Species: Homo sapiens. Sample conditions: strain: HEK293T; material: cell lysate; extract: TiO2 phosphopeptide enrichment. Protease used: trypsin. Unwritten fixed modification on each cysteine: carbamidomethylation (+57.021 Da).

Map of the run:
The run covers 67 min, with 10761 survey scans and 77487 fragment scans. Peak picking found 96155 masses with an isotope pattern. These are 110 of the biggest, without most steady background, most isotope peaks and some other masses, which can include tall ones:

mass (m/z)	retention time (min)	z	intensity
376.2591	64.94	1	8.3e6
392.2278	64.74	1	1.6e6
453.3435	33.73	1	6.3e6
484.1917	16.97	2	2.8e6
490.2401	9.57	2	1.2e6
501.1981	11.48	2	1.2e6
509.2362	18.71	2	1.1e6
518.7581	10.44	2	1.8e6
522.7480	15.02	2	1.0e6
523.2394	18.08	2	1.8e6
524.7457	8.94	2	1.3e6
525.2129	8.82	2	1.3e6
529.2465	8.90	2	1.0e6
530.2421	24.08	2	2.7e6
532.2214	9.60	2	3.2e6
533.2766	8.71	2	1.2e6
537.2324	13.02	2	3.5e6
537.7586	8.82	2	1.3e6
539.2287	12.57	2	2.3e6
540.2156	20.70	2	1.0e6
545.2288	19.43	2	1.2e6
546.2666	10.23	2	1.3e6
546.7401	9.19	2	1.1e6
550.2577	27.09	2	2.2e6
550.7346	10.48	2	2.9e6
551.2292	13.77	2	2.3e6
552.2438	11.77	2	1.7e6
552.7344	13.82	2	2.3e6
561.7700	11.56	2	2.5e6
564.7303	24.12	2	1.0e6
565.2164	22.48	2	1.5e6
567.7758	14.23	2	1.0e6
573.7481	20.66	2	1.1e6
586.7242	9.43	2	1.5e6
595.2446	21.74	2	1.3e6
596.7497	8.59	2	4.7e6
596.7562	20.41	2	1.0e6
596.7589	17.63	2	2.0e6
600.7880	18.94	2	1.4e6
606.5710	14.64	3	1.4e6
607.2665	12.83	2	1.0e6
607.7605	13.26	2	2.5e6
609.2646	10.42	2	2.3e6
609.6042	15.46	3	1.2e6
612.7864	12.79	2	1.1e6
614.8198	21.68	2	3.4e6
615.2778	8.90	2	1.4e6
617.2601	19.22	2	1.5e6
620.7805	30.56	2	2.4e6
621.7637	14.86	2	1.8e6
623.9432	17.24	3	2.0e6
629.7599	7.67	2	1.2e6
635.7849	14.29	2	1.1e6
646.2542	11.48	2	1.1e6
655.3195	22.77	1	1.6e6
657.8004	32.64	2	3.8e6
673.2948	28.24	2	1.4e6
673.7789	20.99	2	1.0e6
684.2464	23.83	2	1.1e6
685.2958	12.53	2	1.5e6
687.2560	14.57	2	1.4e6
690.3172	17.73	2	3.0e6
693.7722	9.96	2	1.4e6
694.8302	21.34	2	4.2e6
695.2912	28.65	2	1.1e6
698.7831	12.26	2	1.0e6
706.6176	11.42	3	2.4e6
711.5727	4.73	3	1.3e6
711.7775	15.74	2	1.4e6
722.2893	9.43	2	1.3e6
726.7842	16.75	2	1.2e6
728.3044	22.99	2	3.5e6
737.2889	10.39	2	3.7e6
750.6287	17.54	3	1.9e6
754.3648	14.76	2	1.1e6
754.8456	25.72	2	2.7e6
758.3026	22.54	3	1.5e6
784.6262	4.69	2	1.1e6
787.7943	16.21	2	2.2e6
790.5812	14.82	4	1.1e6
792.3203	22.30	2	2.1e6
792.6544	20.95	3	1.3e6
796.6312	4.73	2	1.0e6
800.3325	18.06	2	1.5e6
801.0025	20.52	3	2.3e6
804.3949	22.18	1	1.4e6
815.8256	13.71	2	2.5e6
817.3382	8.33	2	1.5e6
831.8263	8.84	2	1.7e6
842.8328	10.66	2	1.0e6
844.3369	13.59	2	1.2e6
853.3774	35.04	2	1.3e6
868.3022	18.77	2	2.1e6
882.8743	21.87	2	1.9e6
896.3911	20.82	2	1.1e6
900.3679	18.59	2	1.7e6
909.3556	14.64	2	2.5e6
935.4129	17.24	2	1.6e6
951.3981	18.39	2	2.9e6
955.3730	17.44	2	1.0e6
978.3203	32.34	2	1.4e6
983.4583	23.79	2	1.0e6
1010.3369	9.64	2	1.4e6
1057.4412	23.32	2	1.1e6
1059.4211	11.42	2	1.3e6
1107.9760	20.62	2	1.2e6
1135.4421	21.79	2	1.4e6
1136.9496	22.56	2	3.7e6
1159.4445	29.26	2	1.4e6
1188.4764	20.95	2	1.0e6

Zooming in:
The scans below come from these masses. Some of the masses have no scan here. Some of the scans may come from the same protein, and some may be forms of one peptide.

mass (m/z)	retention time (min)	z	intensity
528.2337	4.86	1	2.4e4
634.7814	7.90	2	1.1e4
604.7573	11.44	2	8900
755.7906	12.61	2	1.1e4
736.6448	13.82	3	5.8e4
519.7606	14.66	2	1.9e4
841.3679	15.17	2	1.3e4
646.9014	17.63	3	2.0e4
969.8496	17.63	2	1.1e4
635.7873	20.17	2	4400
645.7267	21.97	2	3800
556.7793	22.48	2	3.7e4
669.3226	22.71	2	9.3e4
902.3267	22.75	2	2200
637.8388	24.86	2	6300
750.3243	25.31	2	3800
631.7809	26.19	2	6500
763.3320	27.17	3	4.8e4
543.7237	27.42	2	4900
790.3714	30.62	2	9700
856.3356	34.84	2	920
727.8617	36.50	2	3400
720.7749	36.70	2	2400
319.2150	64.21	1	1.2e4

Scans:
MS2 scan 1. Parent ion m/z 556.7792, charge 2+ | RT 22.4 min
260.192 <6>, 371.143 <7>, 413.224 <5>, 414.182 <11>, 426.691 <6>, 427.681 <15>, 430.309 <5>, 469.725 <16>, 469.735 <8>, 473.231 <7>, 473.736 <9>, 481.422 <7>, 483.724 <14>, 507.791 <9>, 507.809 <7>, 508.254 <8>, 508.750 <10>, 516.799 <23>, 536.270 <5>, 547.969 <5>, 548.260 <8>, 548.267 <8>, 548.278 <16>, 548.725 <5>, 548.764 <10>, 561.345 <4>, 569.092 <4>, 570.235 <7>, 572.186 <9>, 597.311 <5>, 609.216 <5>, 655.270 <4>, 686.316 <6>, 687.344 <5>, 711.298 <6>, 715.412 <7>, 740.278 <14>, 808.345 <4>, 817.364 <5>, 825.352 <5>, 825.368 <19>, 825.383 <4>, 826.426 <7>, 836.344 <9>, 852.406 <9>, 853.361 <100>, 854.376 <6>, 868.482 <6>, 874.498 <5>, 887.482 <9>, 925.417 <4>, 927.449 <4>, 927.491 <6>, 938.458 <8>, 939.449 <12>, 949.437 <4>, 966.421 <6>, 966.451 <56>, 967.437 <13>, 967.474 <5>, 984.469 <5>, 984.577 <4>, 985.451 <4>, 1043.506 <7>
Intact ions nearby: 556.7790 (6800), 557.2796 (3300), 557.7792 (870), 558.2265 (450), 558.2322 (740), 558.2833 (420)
Sequences that fit:
1. PADRY[Phospho]GLLK (prob. 95%)
Protein: Myb-binding protein 1A (MYBBP1A, Q9BQG0)
Ion assignments: 260.19 -> y2; 430.31 -> y4; 508.25 -> y8^2; 740.28 -> b6; 853.36 -> b7; 966.45 -> b8; 483.72 -> b8^2; 927.45 -> y7-NH3; 836.34 -> b7-NH3; 949.44 -> b8-NH3; 825.37 -> a7; 938.46 -> a8; 507.79 -> prec-H3PO4^2; 548.27 -> prec-NH3^2; 572.19 -> internal DRY[Phospho]G; 548.76 -> prec-NH3^2+i

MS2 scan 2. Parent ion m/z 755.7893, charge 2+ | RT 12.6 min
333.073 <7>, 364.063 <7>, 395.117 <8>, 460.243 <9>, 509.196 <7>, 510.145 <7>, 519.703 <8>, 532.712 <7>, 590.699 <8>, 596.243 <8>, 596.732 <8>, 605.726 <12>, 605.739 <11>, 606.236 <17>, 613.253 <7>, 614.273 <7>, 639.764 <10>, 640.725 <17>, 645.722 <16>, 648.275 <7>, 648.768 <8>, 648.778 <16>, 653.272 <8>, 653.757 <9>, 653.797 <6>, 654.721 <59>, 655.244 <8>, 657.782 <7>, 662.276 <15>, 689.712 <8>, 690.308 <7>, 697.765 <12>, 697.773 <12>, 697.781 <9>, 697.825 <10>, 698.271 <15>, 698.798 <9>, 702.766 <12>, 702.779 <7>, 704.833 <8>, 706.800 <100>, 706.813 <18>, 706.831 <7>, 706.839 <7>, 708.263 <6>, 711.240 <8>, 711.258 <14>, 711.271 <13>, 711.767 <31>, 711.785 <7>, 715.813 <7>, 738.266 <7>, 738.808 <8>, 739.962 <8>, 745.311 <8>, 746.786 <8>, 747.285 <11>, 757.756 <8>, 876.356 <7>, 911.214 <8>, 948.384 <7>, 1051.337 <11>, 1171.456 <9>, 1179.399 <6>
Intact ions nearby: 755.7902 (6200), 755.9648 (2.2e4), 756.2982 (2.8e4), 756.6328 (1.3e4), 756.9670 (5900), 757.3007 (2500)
Sequences that fit:
1. HSDS[Phospho]KEDDGQEIA (prob. 65%)
2. HS[Phospho]DSKEDDGQEIA (prob. 35%)
Protein: CD276 antigen (CD276, Q5ZPR3)
Ion assignments for the first candidate: 460.24 -> y4; 876.36 -> y8; 1171.46 -> y10; 1051.34 -> b9; 1179.40 -> b10; 654.72 -> b11^2; 711.27 -> b12^2; 614.27 -> y6-H2O; 605.74 -> b11-H3PO4^2; 645.72 -> b11-H2O^2; 662.28 -> b12-H3PO4^2; 706.80 -> prec-H3PO4^2; 746.79 -> prec-H2O^2; 747.29 -> prec-NH3^2; 606.24 -> b11-H3PO4^2+i

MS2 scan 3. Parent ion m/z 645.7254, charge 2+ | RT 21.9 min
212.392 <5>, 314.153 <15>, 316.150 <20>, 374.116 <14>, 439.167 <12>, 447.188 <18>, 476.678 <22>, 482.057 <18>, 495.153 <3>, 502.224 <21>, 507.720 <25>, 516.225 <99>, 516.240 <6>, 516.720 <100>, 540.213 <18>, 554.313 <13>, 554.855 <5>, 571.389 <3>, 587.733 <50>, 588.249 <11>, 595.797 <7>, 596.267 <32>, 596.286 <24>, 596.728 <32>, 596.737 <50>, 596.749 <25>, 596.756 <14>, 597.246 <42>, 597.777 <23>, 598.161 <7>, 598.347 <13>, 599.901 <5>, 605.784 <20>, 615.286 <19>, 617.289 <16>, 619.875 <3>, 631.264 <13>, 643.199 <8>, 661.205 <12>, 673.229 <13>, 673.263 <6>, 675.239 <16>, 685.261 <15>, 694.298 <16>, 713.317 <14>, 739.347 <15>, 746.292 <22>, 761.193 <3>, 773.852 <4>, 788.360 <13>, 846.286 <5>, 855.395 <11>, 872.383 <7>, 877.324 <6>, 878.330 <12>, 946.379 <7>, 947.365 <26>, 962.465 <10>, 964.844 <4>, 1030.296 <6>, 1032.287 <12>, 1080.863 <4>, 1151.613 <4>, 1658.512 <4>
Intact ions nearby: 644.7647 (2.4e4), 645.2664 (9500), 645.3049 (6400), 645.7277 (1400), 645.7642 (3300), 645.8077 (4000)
Sequences that fit:
1. KDEEEDMS[Phospho]LD (prob. 90%)
Protein: Proteasomal ubiquitin receptor ADRM1 (ADRM1, Q16186)
Ion assignments: 502.22 -> b4; 631.26 -> b5; 746.29 -> b6; 877.32 -> b7; 439.17 -> b7^2; 316.15 -> y3-H3PO4; 447.19 -> y4-H3PO4; 596.74 -> prec-H3PO4^2

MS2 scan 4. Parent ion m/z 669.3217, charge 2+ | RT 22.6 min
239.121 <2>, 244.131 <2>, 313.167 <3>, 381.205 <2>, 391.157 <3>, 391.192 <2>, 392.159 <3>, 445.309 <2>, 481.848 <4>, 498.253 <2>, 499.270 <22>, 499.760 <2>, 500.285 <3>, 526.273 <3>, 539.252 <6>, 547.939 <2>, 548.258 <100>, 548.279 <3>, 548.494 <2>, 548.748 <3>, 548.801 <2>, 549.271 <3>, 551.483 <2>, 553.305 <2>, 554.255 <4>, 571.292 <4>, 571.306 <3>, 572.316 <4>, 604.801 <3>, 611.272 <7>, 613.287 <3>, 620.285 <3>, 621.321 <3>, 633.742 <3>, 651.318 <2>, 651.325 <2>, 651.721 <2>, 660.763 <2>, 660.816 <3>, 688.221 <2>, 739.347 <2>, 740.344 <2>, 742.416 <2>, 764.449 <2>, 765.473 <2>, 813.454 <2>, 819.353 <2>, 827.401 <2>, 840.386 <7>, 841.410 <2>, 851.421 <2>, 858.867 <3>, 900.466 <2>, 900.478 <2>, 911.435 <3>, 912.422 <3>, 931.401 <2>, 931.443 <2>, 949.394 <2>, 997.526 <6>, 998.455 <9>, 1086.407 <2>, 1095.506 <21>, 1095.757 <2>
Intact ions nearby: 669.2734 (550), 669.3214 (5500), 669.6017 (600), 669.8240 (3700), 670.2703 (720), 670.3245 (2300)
Sequences that fit:
1. EIPSATQS[Phospho]PISK (prob. 75%)
2. EIPSATQSPIS[Phospho]K (prob. 25%)
Protein: Myb-binding protein 1A (MYBBP1A, Q9BQG0)
Ion assignments for the first candidate: 611.27 -> y5; 739.35 -> y6; 840.39 -> y7; 998.46 -> y9; 1095.51 -> y10; 548.26 -> y10^2; 604.80 -> y11^2; 498.25 -> b5; 742.42 -> y7-H3PO4; 813.45 -> y8-H3PO4; 900.48 -> y9-H3PO4; 997.53 -> y10-H3PO4; 499.27 -> y10-H3PO4^2; 539.25 -> y10-H2O^2; 660.82 -> prec-NH3^2

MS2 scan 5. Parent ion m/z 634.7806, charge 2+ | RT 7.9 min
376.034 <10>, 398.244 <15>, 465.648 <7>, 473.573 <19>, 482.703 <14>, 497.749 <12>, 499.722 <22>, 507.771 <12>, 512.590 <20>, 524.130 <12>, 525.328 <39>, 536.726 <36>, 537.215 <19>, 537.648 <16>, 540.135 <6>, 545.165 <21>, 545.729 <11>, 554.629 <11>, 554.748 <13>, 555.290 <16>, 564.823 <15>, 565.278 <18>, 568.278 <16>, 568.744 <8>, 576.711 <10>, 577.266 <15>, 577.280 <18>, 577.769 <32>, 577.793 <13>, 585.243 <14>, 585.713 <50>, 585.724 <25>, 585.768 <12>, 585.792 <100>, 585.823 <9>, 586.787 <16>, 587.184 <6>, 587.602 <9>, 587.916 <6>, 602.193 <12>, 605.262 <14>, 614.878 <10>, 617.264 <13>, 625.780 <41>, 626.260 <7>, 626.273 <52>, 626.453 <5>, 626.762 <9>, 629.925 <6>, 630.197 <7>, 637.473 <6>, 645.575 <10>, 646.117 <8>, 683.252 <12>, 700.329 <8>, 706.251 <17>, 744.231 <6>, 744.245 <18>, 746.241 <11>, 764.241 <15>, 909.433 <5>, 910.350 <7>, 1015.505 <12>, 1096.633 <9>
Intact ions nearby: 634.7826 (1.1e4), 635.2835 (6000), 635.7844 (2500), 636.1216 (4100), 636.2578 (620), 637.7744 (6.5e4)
Sequences that fit:
1. DY[Phospho]DRNPPRR (prob. 90%)
Protein: RNA-binding protein 26 (RBM26, Q5T8P6)
Ion assignments: 525.33 -> y4; 398.24 -> y6^2; 577.27 -> y8^2; 630.20 -> b4; 744.23 -> b5; 568.74 -> y8-NH3^2; 585.79 -> prec-H3PO4^2; 625.78 -> prec-H2O^2; 626.27 -> prec-NH3^2

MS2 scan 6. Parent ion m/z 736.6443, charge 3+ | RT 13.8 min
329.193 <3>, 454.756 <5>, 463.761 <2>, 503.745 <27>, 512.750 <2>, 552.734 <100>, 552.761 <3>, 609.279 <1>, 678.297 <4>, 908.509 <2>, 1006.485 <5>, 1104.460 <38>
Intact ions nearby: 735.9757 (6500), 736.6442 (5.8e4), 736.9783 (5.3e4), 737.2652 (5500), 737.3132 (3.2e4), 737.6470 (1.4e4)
Sequences that fit: no peptide assigned

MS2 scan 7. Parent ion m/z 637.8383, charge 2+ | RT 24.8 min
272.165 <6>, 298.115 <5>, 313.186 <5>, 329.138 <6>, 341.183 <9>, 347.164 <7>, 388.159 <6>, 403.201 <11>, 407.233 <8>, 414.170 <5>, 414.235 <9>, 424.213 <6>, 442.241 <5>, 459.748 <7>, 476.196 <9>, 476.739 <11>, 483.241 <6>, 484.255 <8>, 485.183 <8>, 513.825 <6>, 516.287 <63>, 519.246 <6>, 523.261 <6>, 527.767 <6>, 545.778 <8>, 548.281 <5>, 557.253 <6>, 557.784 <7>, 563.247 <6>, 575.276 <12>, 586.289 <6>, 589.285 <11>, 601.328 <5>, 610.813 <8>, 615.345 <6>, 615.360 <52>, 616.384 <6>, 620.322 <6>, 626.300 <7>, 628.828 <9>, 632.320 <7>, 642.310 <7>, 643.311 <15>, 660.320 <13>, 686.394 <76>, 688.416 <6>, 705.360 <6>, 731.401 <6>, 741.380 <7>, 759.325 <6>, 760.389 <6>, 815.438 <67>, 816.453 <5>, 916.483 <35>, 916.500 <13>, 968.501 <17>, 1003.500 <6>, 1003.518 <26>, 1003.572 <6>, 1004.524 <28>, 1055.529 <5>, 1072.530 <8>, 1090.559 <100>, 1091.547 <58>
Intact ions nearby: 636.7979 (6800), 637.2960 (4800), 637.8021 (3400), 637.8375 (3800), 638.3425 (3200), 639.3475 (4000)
Sequences that fit:
1. AISSTEAVLNNR (prob. 99%)
Protein: RNA-binding protein 26 (RBM26, Q5T8P6) (or a close relative)
Ion assignments: 403.20 -> y3; 516.29 -> y4; 615.36 -> y5; 686.39 -> y6; 815.44 -> y7; 916.48 -> y8; 1003.52 -> y9; 1090.56 -> y10; 545.78 -> y10^2; 272.17 -> b3; 589.29 -> b6; 660.32 -> b7; 1072.53 -> y10-H2O; 341.18 -> b4-H2O; 642.31 -> b7-H2O; 741.38 -> b8-H2O; 968.50 -> b10-H2O; 628.83 -> prec-H2O^2; 1004.52 -> y9+i

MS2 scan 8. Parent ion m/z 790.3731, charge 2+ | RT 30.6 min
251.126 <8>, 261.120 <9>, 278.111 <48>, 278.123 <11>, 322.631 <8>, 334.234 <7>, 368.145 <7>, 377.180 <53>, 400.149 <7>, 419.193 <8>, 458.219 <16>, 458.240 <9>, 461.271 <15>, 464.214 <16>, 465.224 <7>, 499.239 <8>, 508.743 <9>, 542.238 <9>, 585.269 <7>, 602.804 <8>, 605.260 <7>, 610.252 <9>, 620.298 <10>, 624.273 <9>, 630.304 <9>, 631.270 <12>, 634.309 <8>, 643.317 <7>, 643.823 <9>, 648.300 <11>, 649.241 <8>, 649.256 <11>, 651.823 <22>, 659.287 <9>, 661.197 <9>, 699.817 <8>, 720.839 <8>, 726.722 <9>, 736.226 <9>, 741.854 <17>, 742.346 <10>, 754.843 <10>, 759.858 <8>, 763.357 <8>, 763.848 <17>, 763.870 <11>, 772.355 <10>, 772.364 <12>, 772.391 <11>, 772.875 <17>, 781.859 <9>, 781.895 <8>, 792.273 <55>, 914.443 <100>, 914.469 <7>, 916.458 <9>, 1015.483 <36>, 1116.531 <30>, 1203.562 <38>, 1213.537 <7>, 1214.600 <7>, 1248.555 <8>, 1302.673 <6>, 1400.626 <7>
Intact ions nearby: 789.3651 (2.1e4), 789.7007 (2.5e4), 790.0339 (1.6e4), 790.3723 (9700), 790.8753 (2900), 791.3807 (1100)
Sequences that fit:
1. YNVSTTPY[Phospho]LQSVK (prob. 99%)
Protein: Cytoskeleton-associated protein 2 (CKAP2, Q8WWK9)
Ion assignments: 461.27 -> y4; 914.44 -> y7; 1015.48 -> y8; 1116.53 -> y9; 1203.56 -> y10; 651.82 -> y11^2; 278.11 -> b2; 377.18 -> b3; 464.21 -> b4; 763.36 -> b7; 499.24 -> y8-H2O^2; 648.30 -> b6-H2O; 781.86 -> prec-NH3^2

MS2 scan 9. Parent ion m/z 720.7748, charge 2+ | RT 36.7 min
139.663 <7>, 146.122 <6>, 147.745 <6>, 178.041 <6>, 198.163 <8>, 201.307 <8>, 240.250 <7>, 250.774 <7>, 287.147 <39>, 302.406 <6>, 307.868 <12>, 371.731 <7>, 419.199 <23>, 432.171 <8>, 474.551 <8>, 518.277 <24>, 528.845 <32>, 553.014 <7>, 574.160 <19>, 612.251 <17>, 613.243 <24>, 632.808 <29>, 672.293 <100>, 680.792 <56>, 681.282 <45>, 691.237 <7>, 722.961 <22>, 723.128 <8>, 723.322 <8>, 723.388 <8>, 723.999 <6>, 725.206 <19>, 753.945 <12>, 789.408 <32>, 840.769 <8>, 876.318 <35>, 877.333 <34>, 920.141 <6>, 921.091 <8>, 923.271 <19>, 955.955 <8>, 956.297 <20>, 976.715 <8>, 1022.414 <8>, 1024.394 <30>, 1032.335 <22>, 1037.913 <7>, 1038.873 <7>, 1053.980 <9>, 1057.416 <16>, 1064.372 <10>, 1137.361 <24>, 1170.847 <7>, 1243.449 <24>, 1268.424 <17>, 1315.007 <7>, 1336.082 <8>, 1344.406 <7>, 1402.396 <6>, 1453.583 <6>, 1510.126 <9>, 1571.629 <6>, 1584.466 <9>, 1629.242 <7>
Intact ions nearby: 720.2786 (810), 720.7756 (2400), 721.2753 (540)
Sequences that fit:
1. FRDVY[Phospho]DY[Phospho]FR (prob. 99%)
Protein: Protein farnesyltransferase/geranylgeranyltransferase type-1 subunit alpha (FNTA, P49354)
Ion assignments: 923.27 -> y5; 1137.36 -> y7; 419.20 -> b3; 518.28 -> b4; 876.32 -> b6; 287.15 -> b2-NH3

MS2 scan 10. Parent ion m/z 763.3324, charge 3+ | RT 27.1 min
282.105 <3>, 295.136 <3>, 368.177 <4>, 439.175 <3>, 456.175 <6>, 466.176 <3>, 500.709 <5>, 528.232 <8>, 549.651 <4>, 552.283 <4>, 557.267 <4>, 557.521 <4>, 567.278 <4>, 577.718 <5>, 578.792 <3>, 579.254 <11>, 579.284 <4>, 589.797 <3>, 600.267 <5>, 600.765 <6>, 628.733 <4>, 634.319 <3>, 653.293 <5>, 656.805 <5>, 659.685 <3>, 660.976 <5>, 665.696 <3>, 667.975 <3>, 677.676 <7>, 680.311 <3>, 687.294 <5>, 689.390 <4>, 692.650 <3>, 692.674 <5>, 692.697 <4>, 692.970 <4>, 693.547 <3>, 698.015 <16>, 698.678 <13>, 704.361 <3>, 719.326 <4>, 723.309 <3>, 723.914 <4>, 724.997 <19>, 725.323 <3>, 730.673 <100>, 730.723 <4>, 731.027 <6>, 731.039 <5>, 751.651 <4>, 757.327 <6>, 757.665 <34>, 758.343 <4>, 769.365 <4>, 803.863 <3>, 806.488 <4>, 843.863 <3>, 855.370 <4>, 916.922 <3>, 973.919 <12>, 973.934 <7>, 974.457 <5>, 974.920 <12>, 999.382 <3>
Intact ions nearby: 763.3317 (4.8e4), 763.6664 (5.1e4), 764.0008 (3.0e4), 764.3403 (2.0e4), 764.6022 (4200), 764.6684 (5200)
Sequences that fit:
1. NPEDKS[Phospho]PQLSLS[Phospho]PRPAS[Phospho]PK (prob. 50%)
2. NPEDKS[Phospho]PQLS[Phospho]LSPRPAS[Phospho]PK (prob. 40%)
Protein: Protein Wiz (WIZ, O95785)
Ion assignments for the first candidate: 579.25 -> y5; 368.18 -> y6^2; 600.27 -> y10^2; 656.81 -> y11^2; 769.37 -> y13^2; 916.92 -> y15^2; 692.97 -> y17^3; 725.32 -> y18^3; 456.18 -> b4; 855.37 -> b14^2; 803.86 -> y14-H3PO4^2; 843.86 -> y14-H2O^2; 653.29 -> b6-H3PO4; 973.92 -> b17-H3PO4^2; 730.67 -> prec-H3PO4^3; 757.33 -> prec-H2O^3; 757.67 -> prec-NH3^3; 600.77 -> y10^2+i

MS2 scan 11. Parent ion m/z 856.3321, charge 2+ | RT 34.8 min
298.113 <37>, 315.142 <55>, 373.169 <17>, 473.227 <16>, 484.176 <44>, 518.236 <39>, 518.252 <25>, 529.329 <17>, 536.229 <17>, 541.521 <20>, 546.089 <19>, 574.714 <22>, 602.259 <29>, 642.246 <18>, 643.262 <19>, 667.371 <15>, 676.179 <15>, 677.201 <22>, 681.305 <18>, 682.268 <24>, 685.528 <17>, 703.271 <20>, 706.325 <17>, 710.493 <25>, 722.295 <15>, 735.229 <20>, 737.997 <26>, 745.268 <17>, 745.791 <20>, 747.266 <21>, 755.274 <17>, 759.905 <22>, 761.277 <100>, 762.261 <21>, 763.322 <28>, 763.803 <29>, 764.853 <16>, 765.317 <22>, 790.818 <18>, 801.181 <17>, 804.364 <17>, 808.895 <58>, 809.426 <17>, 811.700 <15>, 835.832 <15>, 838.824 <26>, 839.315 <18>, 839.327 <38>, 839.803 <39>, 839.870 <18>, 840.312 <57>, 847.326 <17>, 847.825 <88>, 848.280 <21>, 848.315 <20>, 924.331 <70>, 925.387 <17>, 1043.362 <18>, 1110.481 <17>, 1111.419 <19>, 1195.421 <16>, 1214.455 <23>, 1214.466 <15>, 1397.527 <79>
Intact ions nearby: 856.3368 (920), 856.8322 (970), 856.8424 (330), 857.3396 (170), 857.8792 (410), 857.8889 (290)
Sequences that fit:
1. WQGETWY[Phospho]YGPCGK (prob. 45%)
2. WQGETWYY[Phospho]GPCGK (prob. 45%)
Protein: Bromodomain adjacent to zinc finger domain protein 2A (BAZ2A, Q9UIF9)
Ion assignments for the first candidate: 518.24 -> y5; 681.31 -> y6; 924.33 -> y7; 1397.53 -> y11; 315.14 -> b2; 602.26 -> b5; 298.11 -> b2-NH3; 484.18 -> b4-NH3; 847.33 -> prec-H2O^2; 847.83 -> prec-NH3^2

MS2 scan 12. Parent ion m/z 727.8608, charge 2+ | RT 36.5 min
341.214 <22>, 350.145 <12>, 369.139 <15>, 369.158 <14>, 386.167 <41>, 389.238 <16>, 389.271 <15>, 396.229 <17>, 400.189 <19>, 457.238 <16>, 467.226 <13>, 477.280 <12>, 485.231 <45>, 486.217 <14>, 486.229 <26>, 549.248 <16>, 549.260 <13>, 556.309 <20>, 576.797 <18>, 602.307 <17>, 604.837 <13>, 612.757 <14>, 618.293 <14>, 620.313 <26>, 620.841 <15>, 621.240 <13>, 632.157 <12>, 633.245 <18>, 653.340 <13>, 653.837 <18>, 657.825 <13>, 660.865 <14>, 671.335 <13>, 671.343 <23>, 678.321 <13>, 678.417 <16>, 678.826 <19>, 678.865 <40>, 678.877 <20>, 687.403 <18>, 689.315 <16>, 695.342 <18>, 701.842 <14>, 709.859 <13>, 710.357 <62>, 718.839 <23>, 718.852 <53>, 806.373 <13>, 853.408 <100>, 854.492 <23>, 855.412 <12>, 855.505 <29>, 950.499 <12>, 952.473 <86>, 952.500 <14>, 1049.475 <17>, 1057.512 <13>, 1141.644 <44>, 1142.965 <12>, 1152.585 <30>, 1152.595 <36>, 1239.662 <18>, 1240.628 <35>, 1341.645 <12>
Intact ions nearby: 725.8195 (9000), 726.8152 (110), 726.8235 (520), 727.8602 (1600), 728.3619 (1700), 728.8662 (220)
Sequences that fit:
1. NTSTVVS[Phospho]PSLLEK (prob. 65%)
2. NTSTVVSPS[Phospho]LLEK (prob. 35%)
Protein: Syntaxin-binding protein 4 (STXBP4, Q6ZWJ1)
Ion assignments for the first candidate: 389.24 -> y3; 853.41 -> y7; 952.47 -> y8; 1152.60 -> y10; 576.80 -> y10^2; 620.31 -> y11^2; 602.31 -> b6; 854.49 -> y8-H3PO4; 477.28 -> y9-H3PO4^2; 1141.64 -> y11-H3PO4; 386.17 -> b4-H2O; 485.23 -> b5-H2O; 486.22 -> b5-NH3; 671.34 -> b7-H3PO4; 855.41 -> b9-H3PO4; 678.88 -> prec-H3PO4^2; 718.85 -> prec-H2O^2

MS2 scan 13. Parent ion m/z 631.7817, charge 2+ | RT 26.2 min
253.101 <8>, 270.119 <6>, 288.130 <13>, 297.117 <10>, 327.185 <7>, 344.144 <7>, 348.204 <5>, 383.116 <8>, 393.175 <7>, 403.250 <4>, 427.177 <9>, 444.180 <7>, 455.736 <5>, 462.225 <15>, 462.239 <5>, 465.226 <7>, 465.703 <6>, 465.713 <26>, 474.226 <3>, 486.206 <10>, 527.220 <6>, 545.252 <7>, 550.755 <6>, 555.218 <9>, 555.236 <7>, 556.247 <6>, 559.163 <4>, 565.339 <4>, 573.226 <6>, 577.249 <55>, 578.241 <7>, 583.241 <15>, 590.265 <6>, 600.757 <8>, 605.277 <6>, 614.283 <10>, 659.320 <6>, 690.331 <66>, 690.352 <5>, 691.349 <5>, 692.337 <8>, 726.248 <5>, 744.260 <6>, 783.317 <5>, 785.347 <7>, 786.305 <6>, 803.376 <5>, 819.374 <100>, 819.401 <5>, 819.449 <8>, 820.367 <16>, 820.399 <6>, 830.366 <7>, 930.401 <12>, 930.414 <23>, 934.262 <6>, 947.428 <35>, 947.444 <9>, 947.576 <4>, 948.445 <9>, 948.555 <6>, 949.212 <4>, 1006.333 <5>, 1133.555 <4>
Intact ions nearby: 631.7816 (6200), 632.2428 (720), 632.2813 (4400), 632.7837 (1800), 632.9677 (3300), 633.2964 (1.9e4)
Sequences that fit:
1. EWQELDDAEK (prob. 99%)
Protein: 26S proteasome non-ATPase regulatory subunit 2 (PSMD2, Q13200)
Ion assignments: 462.23 -> y4; 577.25 -> y5; 690.33 -> y6; 819.37 -> y7; 947.43 -> y8; 474.23 -> y8^2; 444.18 -> b3; 573.23 -> b4; 930.40 -> y8-NH3; 465.70 -> y8-NH3^2; 555.22 -> b4-H2O; 783.32 -> b6-H2O; 288.13 -> a2; 344.14 -> internal LDD

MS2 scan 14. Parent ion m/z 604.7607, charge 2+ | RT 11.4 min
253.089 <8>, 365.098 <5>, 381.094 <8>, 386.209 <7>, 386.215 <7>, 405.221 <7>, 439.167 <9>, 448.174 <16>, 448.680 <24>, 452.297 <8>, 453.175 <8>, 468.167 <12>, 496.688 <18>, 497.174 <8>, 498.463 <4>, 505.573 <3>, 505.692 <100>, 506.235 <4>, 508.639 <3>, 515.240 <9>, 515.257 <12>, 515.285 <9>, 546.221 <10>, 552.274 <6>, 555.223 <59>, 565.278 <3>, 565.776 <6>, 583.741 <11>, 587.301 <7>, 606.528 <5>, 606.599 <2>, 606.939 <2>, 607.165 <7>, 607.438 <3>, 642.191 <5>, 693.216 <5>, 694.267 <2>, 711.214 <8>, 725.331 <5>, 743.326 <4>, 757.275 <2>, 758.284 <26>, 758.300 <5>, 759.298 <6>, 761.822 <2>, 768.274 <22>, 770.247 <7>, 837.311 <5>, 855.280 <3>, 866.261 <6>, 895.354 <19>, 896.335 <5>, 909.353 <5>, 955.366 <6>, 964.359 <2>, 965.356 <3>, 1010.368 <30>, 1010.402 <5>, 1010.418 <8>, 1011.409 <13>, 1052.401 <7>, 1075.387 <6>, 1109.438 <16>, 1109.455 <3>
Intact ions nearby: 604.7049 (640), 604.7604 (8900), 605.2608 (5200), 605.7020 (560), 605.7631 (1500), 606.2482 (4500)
Sequences that fit:
1. VVDHY[Phospho]ENPR (prob. 99%)
Protein: Iron-sulfur cluster assembly enzyme ISCU (ISCU, Q9H1K1)
Ion assignments: 386.22 -> y3; 515.26 -> y4; 758.28 -> y5; 895.35 -> y6; 448.17 -> y6^2; 1010.37 -> y7; 505.69 -> y7^2; 1109.44 -> y8; 555.22 -> y8^2; 694.27 -> b5; 439.17 -> y6-H2O^2; 496.69 -> y7-H2O^2; 497.17 -> y7-NH3^2; 546.22 -> y8-H2O^2; 381.09 -> internal HY[Phospho]

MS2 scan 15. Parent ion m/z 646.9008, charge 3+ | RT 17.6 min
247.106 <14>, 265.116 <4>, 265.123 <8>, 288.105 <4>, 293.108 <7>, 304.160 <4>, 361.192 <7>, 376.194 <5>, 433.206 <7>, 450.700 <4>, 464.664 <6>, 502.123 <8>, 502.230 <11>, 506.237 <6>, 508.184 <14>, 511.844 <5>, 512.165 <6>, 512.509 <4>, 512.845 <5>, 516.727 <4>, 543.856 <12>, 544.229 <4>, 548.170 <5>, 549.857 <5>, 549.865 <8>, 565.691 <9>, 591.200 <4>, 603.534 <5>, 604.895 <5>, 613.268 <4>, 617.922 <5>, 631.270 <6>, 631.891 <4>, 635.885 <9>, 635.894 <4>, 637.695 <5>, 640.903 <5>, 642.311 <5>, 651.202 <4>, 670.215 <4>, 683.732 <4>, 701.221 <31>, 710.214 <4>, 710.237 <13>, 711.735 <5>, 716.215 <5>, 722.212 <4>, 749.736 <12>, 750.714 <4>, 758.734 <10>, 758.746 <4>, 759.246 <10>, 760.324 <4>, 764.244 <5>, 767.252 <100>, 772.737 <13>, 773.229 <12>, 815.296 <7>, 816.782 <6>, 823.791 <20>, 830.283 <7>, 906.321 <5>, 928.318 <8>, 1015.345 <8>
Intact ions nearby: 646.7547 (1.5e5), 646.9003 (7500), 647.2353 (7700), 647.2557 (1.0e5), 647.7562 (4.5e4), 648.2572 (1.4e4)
Sequences that fit:
1. EYINECDSDY[Phospho]HEER (prob. 99%)
Protein: Ubiquitin carboxyl-terminal hydrolase 9X (USP9X, Q93008)
Ion assignments: 304.16 -> y2; 433.21 -> y3; 928.32 -> y6; 464.66 -> y6^2; 1015.35 -> y7; 508.18 -> y7^2; 565.69 -> y8^2; 710.24 -> y10^2; 767.25 -> y11^2; 823.79 -> y12^2; 293.11 -> b2; 701.22 -> y10-H2O^2; 758.73 -> y11-NH3^2; 502.23 -> b4-H2O; 631.27 -> b5-H2O; 906.32 -> b7-H2O; 265.12 -> a2; 640.90 -> prec-H2O^3

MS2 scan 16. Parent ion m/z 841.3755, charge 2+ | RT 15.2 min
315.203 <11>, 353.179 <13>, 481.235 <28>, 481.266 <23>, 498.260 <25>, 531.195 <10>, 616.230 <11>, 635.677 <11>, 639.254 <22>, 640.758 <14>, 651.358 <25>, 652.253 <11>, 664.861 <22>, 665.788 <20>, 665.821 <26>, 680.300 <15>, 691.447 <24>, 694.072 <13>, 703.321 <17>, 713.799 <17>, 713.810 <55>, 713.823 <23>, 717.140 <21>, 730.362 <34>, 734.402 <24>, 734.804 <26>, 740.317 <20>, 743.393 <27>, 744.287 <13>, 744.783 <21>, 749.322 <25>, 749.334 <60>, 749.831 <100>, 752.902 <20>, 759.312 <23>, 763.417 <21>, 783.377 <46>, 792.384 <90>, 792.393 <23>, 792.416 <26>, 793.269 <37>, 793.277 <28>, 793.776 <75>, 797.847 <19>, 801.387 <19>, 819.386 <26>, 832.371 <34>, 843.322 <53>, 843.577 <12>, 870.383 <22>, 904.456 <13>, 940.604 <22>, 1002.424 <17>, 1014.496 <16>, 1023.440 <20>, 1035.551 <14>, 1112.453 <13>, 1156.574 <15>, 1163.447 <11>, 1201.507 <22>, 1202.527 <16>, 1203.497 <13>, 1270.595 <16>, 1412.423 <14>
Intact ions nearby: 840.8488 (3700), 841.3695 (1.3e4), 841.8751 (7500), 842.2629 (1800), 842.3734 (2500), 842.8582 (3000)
Sequences that fit:
1. SPAPGAPTRS[Phospho]PS[Phospho]TPAK (prob. 50%)
2. SPAPGAPTRS[Phospho]PST[Phospho]PAK (prob. 30%)
3. SPAPGAPT[Phospho]RSPS[Phospho]TPAK (prob. 10%)
4. SPAPGAPT[Phospho]RSPST[Phospho]PAK (prob. 5%)
Protein: Myb-binding protein 1A (MYBBP1A, Q9BQG0)
Ion assignments for the first candidate: 315.20 -> y3; 680.30 -> y6; 1201.51 -> y10; 713.81 -> y13^2; 749.33 -> y14^2; 797.85 -> y15^2; 353.18 -> b4; 481.24 -> b6; 1002.42 -> b10; 749.32 -> y7-H3PO4; 740.32 -> y14-H2O^2; 904.46 -> b10-H3PO4; 759.31 -> b15-H2O^2; 792.38 -> prec-H3PO4^2; 832.37 -> prec-H2O^2; 749.83 -> y14^2+i

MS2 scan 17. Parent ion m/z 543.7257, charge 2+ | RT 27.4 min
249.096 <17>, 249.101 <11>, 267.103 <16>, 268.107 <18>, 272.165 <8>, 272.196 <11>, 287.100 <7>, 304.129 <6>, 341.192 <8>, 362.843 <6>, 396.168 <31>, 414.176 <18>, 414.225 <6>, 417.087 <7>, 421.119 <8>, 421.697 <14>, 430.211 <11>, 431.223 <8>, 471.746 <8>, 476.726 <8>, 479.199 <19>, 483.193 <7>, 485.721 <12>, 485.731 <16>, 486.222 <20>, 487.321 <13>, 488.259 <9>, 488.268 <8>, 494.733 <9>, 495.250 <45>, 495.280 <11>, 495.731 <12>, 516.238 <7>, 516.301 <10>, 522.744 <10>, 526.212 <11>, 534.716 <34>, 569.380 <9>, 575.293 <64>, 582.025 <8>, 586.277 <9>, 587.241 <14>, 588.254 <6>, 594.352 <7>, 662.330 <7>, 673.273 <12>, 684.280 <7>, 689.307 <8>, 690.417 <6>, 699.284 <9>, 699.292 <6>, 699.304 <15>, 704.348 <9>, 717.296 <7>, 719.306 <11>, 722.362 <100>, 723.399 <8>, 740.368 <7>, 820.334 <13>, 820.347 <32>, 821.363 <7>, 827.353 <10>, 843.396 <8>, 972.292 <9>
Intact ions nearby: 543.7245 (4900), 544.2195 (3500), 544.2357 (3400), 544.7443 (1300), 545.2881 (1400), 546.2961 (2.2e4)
Sequences that fit:
1. EHFSFS[Phospho]PR (prob. 95%)
Protein: Bromodomain adjacent to zinc finger domain protein 2A (BAZ2A, Q9UIF9)
Ion assignments: 673.27 -> y5; 820.33 -> y6; 479.20 -> y7^2; 414.18 -> b3; 341.19 -> y3-H3PO4; 488.26 -> y4-H3PO4; 575.29 -> y5-H3PO4; 722.36 -> y6-H3PO4; 430.21 -> y7-H3PO4^2; 249.10 -> b2-H2O; 396.17 -> b3-H2O; 483.19 -> b4-H2O; 717.30 -> b6-H3PO4; 494.73 -> prec-H3PO4^2; 534.72 -> prec-H2O^2

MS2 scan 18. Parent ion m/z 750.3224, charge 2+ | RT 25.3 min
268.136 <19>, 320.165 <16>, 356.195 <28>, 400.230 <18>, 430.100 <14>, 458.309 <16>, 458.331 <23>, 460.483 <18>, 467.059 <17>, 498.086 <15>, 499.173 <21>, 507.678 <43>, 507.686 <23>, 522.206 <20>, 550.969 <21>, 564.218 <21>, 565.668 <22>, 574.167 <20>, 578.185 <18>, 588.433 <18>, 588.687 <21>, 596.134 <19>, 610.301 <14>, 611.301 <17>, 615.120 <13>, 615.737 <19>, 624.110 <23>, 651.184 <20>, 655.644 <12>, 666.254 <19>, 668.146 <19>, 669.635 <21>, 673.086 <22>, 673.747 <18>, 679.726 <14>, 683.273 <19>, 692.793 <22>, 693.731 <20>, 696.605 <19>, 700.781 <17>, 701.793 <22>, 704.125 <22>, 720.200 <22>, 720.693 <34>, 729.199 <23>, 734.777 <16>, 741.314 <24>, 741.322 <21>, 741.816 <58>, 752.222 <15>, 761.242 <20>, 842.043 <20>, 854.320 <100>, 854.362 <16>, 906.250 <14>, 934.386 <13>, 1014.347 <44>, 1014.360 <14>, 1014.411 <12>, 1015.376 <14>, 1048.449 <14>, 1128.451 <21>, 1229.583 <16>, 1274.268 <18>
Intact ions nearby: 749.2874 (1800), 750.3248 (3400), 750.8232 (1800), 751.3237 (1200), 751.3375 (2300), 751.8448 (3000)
Sequences that fit:
1. GTLTLCPY[Phospho]HSDR (prob. 80%)
2. GTLTLCPYHS[Phospho]DR (prob. 5%)
Protein: 26S proteasome non-ATPase regulatory subunit 2 (PSMD2, Q13200)
Ion assignments for the first candidate: 854.32 -> y6; 1014.35 -> y7; 507.68 -> y7^2; 564.22 -> y8^2; 499.17 -> y7-NH3^2; 741.31 -> prec-H2O^2; 741.82 -> prec-NH3^2

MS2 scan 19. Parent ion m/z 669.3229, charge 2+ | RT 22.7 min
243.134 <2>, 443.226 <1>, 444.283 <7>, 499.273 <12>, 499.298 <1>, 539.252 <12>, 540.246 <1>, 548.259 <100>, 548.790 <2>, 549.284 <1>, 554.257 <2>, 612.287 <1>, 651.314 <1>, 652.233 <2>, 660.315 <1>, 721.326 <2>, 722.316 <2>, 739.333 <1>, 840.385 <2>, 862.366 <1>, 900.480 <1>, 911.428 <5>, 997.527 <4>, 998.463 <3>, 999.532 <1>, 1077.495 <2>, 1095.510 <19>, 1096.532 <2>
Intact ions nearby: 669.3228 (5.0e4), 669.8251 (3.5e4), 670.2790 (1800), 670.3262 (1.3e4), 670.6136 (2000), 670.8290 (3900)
Sequences that fit:
1. EIPSATQS[Phospho]PISK (prob. 98%)
Protein: Myb-binding protein 1A (MYBBP1A, Q9BQG0)
Ion assignments: 444.28 -> y4; 739.33 -> y6; 840.39 -> y7; 911.43 -> y8; 998.46 -> y9; 1095.51 -> y10; 548.26 -> y10^2; 243.13 -> b2; 721.33 -> y6-H2O; 722.32 -> y6-NH3; 900.48 -> y9-H3PO4; 997.53 -> y10-H3PO4; 1077.50 -> y10-H2O; 499.27 -> y10-H3PO4^2; 539.25 -> y10-H2O^2; 660.32 -> prec-H2O^2; 652.23 -> internal PSATQS[Phospho]

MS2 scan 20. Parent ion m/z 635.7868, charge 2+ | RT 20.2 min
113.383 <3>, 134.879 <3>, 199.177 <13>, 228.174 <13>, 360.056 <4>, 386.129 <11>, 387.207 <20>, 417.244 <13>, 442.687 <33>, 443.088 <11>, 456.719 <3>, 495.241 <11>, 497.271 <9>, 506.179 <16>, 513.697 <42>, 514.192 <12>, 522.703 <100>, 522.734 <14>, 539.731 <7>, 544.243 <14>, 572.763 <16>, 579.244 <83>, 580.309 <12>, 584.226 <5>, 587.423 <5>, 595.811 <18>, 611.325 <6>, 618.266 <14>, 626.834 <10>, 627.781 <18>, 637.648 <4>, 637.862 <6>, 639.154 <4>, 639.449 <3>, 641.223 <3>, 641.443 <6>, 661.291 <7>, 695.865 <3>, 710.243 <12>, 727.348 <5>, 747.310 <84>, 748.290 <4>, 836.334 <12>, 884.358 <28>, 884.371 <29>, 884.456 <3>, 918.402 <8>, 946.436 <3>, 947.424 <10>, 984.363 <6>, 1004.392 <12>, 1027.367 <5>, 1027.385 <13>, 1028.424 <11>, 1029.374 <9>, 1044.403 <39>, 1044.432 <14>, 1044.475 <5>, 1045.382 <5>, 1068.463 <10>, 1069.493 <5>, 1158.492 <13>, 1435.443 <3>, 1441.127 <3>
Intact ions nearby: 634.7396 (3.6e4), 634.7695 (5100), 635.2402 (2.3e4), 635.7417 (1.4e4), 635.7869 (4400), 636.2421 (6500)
Sequences that fit:
1. IICHSY[Phospho]LER (prob. 99%)
Protein: Inner centromere protein (INCENP, Q9NQS7)
Ion assignments: 417.24 -> y3; 747.31 -> y5; 884.37 -> y6; 442.69 -> y6^2; 1044.40 -> y7; 522.70 -> y7^2; 579.24 -> y8^2; 387.21 -> b3; 1027.37 -> y7-NH3; 513.70 -> y7-H2O^2; 514.19 -> y7-NH3^2; 539.73 -> b8-H2O^2

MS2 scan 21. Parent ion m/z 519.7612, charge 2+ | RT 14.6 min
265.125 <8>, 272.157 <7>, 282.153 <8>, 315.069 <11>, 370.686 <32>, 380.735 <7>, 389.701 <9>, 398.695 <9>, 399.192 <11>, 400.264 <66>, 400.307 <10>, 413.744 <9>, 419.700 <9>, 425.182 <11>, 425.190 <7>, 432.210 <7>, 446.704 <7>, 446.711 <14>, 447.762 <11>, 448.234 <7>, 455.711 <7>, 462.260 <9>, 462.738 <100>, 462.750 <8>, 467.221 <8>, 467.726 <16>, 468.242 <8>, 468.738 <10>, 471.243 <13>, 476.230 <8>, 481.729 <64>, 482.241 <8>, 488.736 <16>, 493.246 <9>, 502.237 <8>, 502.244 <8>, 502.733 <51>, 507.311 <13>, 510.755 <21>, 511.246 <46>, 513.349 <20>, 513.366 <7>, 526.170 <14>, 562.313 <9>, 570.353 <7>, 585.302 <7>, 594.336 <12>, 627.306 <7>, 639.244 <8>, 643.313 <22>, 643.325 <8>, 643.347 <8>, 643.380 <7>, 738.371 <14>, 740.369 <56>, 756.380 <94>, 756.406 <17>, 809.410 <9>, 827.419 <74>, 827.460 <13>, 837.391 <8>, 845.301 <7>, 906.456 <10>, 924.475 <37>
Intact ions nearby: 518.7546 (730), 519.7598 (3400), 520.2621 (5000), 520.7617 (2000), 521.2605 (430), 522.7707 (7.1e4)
Sequences that fit:
1. NPAY[Phospho]IPRK (prob. 99%)
Protein: Protein CASC3 (CASC3, O15234)
Ion assignments: 400.26 -> y3; 513.35 -> y4; 756.38 -> y5; 827.42 -> y6; 924.48 -> y7; 462.74 -> y7^2; 526.17 -> b4; 639.24 -> b5; 446.71 -> b7^2; 265.13 -> b3-H2O; 510.76 -> prec-H2O^2; 511.25 -> prec-NH3^2

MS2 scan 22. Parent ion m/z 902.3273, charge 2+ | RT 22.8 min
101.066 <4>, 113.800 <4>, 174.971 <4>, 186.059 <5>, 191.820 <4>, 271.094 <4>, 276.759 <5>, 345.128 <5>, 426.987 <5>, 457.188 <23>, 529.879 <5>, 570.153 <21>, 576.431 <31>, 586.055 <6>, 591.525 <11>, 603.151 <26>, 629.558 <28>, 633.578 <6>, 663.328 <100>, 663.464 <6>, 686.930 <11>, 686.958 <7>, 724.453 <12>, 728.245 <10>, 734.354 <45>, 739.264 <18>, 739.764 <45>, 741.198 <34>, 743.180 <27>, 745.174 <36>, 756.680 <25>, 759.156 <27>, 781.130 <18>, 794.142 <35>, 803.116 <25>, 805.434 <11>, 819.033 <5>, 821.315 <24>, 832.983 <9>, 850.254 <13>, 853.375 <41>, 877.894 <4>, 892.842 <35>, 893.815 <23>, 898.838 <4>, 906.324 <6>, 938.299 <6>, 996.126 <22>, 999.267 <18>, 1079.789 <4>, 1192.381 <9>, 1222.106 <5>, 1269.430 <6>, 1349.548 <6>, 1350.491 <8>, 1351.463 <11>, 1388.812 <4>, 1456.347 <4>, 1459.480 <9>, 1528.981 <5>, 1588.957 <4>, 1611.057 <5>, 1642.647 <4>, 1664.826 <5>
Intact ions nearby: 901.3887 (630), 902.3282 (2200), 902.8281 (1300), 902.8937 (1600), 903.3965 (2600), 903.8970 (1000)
Sequences that fit:
1. YYEGY[Phospho]Y[Phospho]AAGPGYGGR (prob. 65%)
2. YY[Phospho]EGY[Phospho]YAAGPGYGGR (prob. 20%)
3. YY[Phospho]EGYY[Phospho]AAGPGYGGR (prob. 5%)
Protein: Lipoma-preferred partner (LPP, Q93052)
Ion assignments for the first candidate: 663.33 -> y7; 734.35 -> y8; 739.26 -> y13^2; 999.27 -> b6; 1459.48 -> y13-H2O; 893.82 -> prec-NH3^2

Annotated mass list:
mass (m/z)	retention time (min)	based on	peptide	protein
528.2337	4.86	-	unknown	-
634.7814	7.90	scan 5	DY[Phospho]DRNPPRR	RBM26
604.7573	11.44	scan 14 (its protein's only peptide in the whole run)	VVDHY[Phospho]ENPR	ISCU (rests on one peptide)
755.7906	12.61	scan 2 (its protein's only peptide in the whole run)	HSDS[Phospho]KEDDGQEIA (site uncertain)	CD276 (rests on one peptide)
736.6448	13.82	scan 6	unknown	-
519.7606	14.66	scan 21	NPAY[Phospho]IPRK	CASC3
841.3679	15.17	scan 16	SPAPGAPTRS[Phospho]PS[Phospho]TPAK (site uncertain)	MYBBP1A
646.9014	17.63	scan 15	EYINECDSDY[Phospho]HEER	USP9X
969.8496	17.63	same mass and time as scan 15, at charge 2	EYINECDSDY[Phospho]HEER	USP9X
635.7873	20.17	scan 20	IICHSY[Phospho]LER	INCENP
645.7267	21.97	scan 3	KDEEEDMS[Phospho]LD	ADRM1
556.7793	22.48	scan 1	PADRY[Phospho]GLLK	MYBBP1A
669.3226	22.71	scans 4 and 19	EIPSATQS[Phospho]PISK	MYBBP1A
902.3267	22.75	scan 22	YYEGY[Phospho]Y[Phospho]AAGPGYGGR (site uncertain)	LPP
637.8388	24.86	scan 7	AISSTEAVLNNR	RBM26 (or a close relative)
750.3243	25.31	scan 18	GTLTLCPY[Phospho]HSDR (site uncertain)	PSMD2
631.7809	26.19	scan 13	EWQELDDAEK	PSMD2
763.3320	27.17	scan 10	NPEDKS[Phospho]PQLSLS[Phospho]PRPAS[Phospho]PK (site uncertain)	WIZ
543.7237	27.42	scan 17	EHFSFS[Phospho]PR	BAZ2A
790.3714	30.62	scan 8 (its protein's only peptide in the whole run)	YNVSTTPY[Phospho]LQSVK	CKAP2 (rests on one peptide)
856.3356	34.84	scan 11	WQGETWY[Phospho]YGPCGK (site uncertain)	BAZ2A
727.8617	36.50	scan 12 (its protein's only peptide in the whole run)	NTSTVVS[Phospho]PSLLEK (site uncertain)	STXBP4 (rests on one peptide)
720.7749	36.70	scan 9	FRDVY[Phospho]DY[Phospho]FR	FNTA
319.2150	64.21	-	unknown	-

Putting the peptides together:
- Scans 1, 4, 16 and 19: 3 peptides of Myb-binding protein 1A (MYBBP1A, Q9BQG0). These scans cover residues 22-30, 1156-1167 and 1232-1247 of its 1328 residues.
- Scans 5 and 7: 2 peptides of RNA-binding protein 26 (RBM26, Q5T8P6). These scans cover residues 154-162 and 586-597 of its 1007 residues. 1 of the peptides could also come from a close relative.
- Scans 11 and 17: 2 peptides of Bromodomain adjacent to zinc finger domain protein 2A (BAZ2A, Q9UIF9). These scans cover residues 573-585 and 608-615 of its 1905 residues.
- Scans 13 and 18: 2 peptides of 26S proteasome non-ATPase regulatory subunit 2 (PSMD2, Q13200). These scans cover residues 169-178 and 774-785 of its 908 residues.